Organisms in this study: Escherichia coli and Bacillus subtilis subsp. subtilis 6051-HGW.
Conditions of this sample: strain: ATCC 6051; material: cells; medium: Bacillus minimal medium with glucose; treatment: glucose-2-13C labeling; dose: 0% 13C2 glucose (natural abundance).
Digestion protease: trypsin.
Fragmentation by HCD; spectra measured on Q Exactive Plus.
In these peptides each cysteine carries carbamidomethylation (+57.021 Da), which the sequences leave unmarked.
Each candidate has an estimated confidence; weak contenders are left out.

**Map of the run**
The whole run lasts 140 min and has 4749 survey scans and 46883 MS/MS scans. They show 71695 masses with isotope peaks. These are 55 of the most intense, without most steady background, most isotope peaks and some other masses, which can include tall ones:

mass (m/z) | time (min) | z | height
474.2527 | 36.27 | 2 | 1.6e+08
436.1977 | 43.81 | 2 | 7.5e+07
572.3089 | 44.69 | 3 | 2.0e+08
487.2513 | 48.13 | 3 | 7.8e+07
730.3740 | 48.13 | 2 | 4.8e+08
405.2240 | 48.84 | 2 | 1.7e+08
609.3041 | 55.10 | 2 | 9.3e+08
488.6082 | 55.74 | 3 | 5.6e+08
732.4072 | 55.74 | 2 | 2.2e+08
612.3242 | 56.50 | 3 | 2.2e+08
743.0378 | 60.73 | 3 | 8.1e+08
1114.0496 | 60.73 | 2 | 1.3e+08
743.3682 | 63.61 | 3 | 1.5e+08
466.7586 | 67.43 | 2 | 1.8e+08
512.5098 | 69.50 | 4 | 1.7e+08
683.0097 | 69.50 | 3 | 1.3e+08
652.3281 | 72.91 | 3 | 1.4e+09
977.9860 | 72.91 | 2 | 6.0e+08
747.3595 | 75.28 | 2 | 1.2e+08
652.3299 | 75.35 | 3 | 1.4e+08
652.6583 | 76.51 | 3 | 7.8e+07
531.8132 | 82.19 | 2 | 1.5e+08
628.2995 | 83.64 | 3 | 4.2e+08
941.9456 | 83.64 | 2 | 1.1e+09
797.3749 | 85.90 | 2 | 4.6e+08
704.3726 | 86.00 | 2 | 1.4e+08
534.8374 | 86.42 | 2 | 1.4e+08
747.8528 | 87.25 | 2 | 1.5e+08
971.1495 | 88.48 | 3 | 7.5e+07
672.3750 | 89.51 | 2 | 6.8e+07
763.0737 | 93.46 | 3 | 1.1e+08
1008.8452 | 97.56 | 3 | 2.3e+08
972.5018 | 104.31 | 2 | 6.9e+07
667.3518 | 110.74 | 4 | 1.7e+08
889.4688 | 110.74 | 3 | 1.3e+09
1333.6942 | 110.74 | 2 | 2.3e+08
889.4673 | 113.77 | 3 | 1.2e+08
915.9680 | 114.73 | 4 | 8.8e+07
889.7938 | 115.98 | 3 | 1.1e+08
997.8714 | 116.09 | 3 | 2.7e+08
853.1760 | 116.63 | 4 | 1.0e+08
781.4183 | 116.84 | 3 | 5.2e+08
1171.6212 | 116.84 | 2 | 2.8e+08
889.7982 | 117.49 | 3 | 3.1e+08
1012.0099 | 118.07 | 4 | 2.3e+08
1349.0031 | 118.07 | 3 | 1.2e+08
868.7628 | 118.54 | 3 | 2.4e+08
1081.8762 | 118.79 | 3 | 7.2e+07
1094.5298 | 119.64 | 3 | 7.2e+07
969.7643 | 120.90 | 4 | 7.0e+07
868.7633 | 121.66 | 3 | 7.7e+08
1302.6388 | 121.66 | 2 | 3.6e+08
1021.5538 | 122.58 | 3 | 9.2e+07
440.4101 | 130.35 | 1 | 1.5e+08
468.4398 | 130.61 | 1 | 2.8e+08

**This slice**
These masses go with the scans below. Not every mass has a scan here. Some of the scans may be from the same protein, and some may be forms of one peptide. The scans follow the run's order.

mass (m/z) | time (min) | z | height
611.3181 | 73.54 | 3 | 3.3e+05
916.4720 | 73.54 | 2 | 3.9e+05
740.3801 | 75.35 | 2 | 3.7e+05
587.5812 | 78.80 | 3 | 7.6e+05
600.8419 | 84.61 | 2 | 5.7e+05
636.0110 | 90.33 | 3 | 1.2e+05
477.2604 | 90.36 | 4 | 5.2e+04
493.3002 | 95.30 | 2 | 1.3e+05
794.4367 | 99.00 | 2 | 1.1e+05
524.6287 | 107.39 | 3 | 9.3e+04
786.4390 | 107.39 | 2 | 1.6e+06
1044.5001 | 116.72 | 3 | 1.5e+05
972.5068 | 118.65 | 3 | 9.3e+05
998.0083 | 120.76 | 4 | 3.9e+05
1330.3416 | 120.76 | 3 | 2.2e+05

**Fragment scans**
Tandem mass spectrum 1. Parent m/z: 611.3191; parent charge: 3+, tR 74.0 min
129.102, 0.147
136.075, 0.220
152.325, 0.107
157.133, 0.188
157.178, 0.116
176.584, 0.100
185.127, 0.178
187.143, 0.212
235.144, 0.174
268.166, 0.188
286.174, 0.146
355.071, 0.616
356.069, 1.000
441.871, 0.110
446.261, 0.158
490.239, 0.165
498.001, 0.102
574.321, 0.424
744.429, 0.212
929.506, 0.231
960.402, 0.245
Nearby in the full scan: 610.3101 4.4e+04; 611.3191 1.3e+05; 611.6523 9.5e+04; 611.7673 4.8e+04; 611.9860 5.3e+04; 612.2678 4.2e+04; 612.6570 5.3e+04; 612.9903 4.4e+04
Leading candidate: ALTIAGSDSSGGAGIQADLK (0.90)
Fragment ions: 129.102 (y_1-H2O), 157.133 (a_2), 185.127 (b_2), 268.166 (b_3-H2O), 286.174 (b_3), 446.261 (y_4), 574.321 (y_5), 744.429 (y_7), 929.506 (y_10)

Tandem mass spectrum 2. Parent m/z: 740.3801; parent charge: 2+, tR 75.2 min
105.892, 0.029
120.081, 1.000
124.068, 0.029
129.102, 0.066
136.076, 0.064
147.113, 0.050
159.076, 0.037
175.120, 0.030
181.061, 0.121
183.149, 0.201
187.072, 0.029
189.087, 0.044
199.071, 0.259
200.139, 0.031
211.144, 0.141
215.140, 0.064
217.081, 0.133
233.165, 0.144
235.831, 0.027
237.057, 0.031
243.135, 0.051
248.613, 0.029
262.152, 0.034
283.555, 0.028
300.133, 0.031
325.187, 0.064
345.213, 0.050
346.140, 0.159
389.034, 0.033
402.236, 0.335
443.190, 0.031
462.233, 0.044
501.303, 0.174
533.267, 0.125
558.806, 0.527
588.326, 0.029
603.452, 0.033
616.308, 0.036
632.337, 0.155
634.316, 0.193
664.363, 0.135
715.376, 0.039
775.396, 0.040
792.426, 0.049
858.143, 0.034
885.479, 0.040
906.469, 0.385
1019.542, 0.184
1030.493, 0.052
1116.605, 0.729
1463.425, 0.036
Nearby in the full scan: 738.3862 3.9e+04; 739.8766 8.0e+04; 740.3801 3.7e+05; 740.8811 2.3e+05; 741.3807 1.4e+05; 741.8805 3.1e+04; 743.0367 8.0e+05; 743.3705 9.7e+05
Leading candidate: ESFPLNQYVGPTK (0.99)
Fragment ions: 120.081 (immonium F), 129.102 (y_1-H2O), 136.076 (immonium Y), 147.113 (y_1), 183.149 (internal PL-CO), 189.087 (a_2), 199.071 (b_2-H2O), 211.144 (internal PL), 217.081 (b_2), 325.187 (internal PLN), 345.213 (y_3), 346.140 (b_3-H2O), 402.236 (y_4), 443.190 (b_4-H2O), 501.303 (y_5), 558.806 (y_10(2+)), 616.308 (internal PLNQY), 632.337 (y_11(2+)), 664.363 (y_6), 715.376 (internal PLNQYV), 775.396 (y_7-NH3), 792.426 (y_7), 906.469 (y_8), 1116.605 (y_10)

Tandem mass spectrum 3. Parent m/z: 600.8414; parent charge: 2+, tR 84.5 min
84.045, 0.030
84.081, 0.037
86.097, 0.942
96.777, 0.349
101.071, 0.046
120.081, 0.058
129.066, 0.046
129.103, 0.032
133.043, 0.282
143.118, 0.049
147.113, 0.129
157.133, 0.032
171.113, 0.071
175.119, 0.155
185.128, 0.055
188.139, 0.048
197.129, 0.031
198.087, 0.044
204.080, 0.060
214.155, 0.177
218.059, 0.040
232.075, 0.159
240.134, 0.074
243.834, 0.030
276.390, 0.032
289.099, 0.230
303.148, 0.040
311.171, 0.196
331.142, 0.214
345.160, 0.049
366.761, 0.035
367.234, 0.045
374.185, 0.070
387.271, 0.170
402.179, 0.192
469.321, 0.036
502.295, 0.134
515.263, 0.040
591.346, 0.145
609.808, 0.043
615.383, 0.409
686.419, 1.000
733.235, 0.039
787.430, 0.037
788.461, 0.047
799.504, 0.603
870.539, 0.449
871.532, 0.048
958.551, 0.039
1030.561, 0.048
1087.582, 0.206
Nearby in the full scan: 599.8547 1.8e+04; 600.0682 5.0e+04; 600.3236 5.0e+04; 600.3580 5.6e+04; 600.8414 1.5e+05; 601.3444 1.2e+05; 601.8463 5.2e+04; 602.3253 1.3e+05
Leading candidate: IGCAIAIDVLR (0.99)
Fragment ions: 86.097 (immonium L/I), 133.043 (immonium C(cam)), 143.118 (a_2), 157.133 (internal AI-CO), 171.113 (b_2), 175.119 (y_1), 185.128 (internal AI), 204.080 (internal CA-CO), 218.059 (internal GC), 232.075 (internal CA), 303.148 (a_3), 331.142 (b_3), 345.160 (internal CAI), 374.185 (a_4), 387.271 (y_3), 402.179 (b_4), 502.295 (y_4), 515.263 (b_5), 615.383 (y_5), 686.419 (y_6), 799.504 (y_7), 870.539 (y_8), 1030.561 (y_9), 1087.582 (y_10)

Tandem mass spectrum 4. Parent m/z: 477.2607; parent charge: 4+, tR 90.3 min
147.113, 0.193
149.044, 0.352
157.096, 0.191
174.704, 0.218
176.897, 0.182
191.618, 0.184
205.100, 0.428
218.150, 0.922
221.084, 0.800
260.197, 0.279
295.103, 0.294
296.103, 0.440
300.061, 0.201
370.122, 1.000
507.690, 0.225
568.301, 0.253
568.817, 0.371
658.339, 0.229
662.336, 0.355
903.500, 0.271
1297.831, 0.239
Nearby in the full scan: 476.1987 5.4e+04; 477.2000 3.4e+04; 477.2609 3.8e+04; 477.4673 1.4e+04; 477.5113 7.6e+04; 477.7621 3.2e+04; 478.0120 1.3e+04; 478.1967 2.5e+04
Leading candidate: AKLDETLTMLKDLTDAK (0.90)
Fragment ions: 147.113 (y_1), 218.150 (y_2), 568.301 (y_10(2+)), 658.339 (b_6), 662.336 (y_6)

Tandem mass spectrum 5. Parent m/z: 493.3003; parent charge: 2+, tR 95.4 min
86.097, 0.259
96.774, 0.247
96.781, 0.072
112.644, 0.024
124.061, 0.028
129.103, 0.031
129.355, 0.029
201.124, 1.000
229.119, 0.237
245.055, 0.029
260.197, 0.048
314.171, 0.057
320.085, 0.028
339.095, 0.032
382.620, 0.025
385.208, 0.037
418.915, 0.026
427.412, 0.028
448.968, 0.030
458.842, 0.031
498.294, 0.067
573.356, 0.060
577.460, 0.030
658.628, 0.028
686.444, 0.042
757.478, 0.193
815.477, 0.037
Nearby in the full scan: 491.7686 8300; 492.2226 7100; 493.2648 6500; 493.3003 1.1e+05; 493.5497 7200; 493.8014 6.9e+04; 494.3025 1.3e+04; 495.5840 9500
Leading candidate: DIALEALIK (0.85) or LGELLEALK (0.10)
Different peptides fit this precursor.
Fragment ions, assuming the first: 86.097 (immonium L/I), 129.103 (y_1-H2O), 201.124 (a_2), 229.119 (b_2), 260.197 (y_2), 314.171 (internal ALE), 385.208 (internal ALEA), 573.356 (y_5), 686.444 (y_6), 757.478 (y_7)

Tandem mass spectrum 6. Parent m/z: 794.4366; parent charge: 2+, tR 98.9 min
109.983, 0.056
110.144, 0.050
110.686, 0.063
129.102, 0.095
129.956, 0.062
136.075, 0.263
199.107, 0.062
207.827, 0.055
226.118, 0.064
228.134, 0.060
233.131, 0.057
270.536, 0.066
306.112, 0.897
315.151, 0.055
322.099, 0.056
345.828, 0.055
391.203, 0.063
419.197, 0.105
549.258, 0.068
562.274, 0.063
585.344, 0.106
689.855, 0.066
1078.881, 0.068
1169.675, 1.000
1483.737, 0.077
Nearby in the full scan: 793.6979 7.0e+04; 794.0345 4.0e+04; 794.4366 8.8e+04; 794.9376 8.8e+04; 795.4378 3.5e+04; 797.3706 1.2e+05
Leading candidate: TGM[Oxidation]LPTVDIIELAAK (0.60) or something unlisted (0.40)
Fragment ions: 129.102 (y_1-H2O), 199.107 (internal PT), 306.112 (b_3), 391.203 (a_4), 419.197 (b_4), 585.344 (y_11(2+)), 1169.675 (y_11)

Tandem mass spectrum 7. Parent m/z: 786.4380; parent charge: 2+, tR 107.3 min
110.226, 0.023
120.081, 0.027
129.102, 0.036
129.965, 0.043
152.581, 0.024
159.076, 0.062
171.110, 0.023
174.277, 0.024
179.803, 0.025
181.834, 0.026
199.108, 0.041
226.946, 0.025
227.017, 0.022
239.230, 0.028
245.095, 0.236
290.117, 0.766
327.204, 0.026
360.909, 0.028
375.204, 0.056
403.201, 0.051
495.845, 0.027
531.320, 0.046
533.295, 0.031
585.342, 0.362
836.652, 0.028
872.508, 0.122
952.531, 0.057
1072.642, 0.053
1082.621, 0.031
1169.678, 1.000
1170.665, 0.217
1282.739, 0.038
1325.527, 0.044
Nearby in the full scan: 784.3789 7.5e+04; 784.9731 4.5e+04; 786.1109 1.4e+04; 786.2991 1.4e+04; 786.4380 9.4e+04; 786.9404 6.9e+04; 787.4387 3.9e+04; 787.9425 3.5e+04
Leading candidate: TGMLPTVDIIELAAK (0.90)
Fragment ions: 129.102 (y_1-H2O), 159.076 (b_2), 199.108 (internal PT), 290.117 (b_3), 375.204 (a_4), 403.201 (b_4), 585.342 (y_11(2+)), 872.508 (y_8), 1169.678 (y_11)

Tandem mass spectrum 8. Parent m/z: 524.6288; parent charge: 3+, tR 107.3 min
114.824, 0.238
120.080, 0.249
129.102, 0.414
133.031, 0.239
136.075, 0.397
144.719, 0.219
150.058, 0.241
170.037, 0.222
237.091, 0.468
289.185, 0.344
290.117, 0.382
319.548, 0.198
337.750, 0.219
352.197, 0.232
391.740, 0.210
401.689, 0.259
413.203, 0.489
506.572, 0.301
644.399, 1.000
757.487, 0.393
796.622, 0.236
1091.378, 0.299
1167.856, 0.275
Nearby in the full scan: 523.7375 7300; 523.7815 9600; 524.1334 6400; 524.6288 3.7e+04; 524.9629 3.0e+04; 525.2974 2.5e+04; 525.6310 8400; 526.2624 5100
Leading candidate: TGMLPTVDIIELAAK (0.90)
Fragment ions: 129.102 (y_1-H2O), 289.185 (y_3), 290.117 (b_3), 413.203 (internal PTVD), 644.399 (y_6), 757.487 (y_7)

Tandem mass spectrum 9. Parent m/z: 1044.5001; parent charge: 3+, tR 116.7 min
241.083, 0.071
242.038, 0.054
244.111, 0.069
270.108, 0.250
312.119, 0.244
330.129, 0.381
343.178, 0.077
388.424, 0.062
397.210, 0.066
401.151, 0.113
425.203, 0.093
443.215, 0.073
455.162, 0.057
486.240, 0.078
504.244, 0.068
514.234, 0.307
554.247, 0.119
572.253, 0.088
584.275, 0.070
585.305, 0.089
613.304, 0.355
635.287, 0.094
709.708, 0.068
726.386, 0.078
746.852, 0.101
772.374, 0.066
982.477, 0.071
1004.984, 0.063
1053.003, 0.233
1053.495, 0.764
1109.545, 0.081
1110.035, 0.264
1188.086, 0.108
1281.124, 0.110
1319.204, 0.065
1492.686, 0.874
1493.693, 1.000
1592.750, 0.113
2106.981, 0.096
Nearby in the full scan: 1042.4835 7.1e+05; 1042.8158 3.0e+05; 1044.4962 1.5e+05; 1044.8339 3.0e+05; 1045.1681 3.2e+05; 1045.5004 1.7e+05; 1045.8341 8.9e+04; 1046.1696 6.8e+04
Leading candidate: EEALEWGVLPGDMIVPHFEFTVMNNEK (0.90)
Fragment ions: 241.083 (b_2-H2O), 244.111 (y_4-NH3(2+)), 270.108 (internal PGD), 312.119 (b_3-H2O), 330.129 (b_3), 343.178 (internal WGV), 401.151 (internal PGDM), 425.203 (b_4-H2O), 443.215 (b_4), 486.240 (y_4-H2O), 504.244 (y_4), 514.234 (internal PGDMI), 554.247 (b_5-H2O), 572.253 (b_5), 613.304 (internal PGDMIV), 635.287 (y_5), 746.852 (y_12(2+)), 982.477 (y_8), 1053.003 (y_18(2+)), 1109.545 (y_19(2+)), 1492.686 (y_12), 1493.693 (y_12+i)

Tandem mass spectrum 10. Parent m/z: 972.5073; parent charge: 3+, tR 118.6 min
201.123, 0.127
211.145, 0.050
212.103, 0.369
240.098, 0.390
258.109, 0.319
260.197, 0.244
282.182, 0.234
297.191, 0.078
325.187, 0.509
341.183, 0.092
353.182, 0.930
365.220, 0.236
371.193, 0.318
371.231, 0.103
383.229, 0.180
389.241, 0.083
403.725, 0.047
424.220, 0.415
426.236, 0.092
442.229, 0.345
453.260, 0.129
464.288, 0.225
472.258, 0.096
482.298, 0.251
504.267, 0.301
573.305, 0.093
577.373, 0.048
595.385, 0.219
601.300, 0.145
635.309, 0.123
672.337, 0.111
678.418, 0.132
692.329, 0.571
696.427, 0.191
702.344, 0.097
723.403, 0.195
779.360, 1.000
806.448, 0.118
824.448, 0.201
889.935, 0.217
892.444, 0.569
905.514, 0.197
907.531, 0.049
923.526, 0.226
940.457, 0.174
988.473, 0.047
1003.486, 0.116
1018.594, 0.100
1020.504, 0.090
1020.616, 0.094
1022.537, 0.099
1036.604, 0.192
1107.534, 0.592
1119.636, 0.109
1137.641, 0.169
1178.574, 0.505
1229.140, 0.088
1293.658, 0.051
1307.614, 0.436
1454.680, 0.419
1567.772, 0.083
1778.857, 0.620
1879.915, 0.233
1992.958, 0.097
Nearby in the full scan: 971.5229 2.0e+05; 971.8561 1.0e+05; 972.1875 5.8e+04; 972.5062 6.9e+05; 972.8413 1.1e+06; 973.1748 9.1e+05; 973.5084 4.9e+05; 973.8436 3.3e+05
Leading candidate: EQLAPLATVITPNLFEASQLSGMDELK (0.99)
Fragment ions: 201.123 (internal TV), 211.145 (internal PL), 212.103 (internal PN), 240.098 (b_2-H2O), 258.109 (b_2), 260.197 (y_2), 282.182 (internal LAP), 325.187 (internal PNL), 353.182 (b_3-H2O), 371.193 (b_3), 371.231 (y_3-H2O), 383.229 (internal PLAT), 389.241 (y_3), 424.220 (b_4-H2O), 426.236 (internal ITPN), 442.229 (b_4), 472.258 (internal PNLF), 482.298 (internal PLATV), 504.267 (y_4), 595.385 (internal PLATVI), 601.300 (internal PNLFE), 635.309 (y_5), 672.337 (internal PNLFEA), 692.329 (y_6), 723.403 (b_7), 779.360 (y_7), 806.448 (b_8-H2O), 824.448 (b_8), 889.935 (y_16(2+)), 892.444 (y_8), 905.514 (b_9-H2O), 923.526 (b_9), 940.457 (y_17(2+)), 1003.486 (y_9-NH3), 1018.594 (b_10-H2O), 1020.504 (y_9), 1036.604 (b_10), 1107.534 (y_10), 1119.636 (b_11-H2O), 1137.641 (b_11), 1178.574 (y_11), 1229.140 (y_23-NH3(2+)), 1307.614 (y_12), 1454.680 (y_13), 1567.772 (y_14), 1778.857 (y_16), 1879.915 (y_17)

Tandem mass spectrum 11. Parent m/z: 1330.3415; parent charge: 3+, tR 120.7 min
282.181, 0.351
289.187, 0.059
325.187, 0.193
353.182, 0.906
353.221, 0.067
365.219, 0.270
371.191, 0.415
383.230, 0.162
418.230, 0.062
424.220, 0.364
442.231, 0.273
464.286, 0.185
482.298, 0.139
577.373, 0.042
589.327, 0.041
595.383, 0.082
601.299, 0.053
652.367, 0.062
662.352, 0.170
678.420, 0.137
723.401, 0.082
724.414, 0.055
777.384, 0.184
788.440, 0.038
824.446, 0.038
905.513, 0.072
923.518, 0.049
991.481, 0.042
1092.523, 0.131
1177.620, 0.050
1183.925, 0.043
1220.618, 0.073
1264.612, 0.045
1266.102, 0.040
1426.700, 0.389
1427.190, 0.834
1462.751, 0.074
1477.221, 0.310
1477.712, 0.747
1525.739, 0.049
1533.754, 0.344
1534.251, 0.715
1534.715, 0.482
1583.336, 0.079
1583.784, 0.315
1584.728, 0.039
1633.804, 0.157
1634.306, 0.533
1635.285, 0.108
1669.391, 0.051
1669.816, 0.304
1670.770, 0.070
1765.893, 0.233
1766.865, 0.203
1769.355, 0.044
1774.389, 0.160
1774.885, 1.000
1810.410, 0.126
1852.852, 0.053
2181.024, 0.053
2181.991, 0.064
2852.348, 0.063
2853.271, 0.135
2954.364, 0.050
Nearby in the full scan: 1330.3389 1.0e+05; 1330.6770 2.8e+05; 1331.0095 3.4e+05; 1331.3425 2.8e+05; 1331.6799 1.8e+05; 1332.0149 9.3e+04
Against scan 10, this peptide measures about 1073.50 Da heavier. Recurring here: scan 10's b_3, b_4, b_7, b_8 and b_9. Moved by the same mass, divided by the ion's charge: that scan's y_3 to 1462.751 (y_13 here), y_7 to 1852.852 (y_17 here), y_10 to 2181.024 (y_20 here), y_16 to 2852.348 (y_26 here), y_16(2+) to 1426.700 (y_26(2+) here).
Leading candidate: EQLAPLATVITPNLFEASQLSGMDELKTVDDMIEAAK (0.99)
Fragment ions: 282.181 (internal LAP), 289.187 (y_3), 325.187 (internal PNL), 353.182 (b_3-H2O), 353.221 (internal APLA), 371.191 (b_3), 383.230 (internal PLAT), 418.230 (y_4), 424.220 (b_4-H2O), 442.231 (b_4), 482.298 (internal PLATV), 595.383 (internal PLATVI), 601.299 (internal PNLFE), 652.367 (b_6), 662.352 (y_6), 723.401 (b_7), 777.384 (y_7), 824.446 (b_8), 905.513 (b_9-H2O), 923.518 (b_9), 991.481 (y_9), 1092.523 (y_10), 1220.618 (y_11), 1264.612 (y_23(2+)), 1426.700 (y_26(2+)), 1427.190 (y_26(2+)+i), 1462.751 (y_13), 1477.221 (y_27(2+)), 1477.712 (y_27(2+)+i), 1533.754 (y_28(2+)), 1534.251 (y_28(2+)+i), 1633.804 (y_30(2+)), 1634.306 (y_30(2+)+i), 1765.893 (y_33-NH3(2+)), 1774.389 (y_33(2+)), 1852.852 (y_17), 2181.024 (y_20), 2852.348 (y_26)

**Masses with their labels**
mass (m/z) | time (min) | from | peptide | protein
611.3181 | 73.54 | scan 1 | ALTIAGSDSSGGAGIQADLK | pdxK
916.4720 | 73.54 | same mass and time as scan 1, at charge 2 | ALTIAGSDSSGGAGIQADLK | pdxK
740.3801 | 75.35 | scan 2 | ESFPLNQYVGPTK | pdxK
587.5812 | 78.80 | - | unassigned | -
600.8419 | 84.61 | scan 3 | IGCAIAIDVLR | ysdC
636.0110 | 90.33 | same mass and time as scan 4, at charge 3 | AKLDETLTMLKDLTDAK | ysdC
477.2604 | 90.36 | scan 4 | AKLDETLTMLKDLTDAK | ysdC
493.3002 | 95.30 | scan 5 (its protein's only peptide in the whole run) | DIALEALIK | rsmB (rests on one peptide)
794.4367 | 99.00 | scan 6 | TGM[Oxidation]LPTVDIIELAAK (uncertain) | pdxK, if the peptide is right
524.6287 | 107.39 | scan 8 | TGMLPTVDIIELAAK | pdxK
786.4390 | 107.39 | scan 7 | TGMLPTVDIIELAAK | pdxK
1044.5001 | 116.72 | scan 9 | EEALEWGVLPGDMIVPHFEFTVMNNEK | ysdC
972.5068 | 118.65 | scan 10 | EQLAPLATVITPNLFEASQLSGMDELK | pdxK
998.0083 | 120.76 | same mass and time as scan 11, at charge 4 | EQLAPLATVITPNLFEASQLSGMDELKTVDDMIEAAK | pdxK
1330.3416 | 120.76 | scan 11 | EQLAPLATVITPNLFEASQLSGMDELKTVDDMIEAAK | pdxK

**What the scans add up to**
- Scans 1, 2, 7, 8, 10 and 11: 5 peptides of Pyridoxine kinase (pdxK, P39610). These scans cover residues 6-25, 80-94, 129-165 and 249-261 of its 271 residues. Scan 6 may belong here too.
- Scans 3, 4 and 9: 3 peptides of Putative aminopeptidase YsdC (ysdC, P94521). These scans cover residues 2-18, 148-174 and 185-195 of its 361 residues.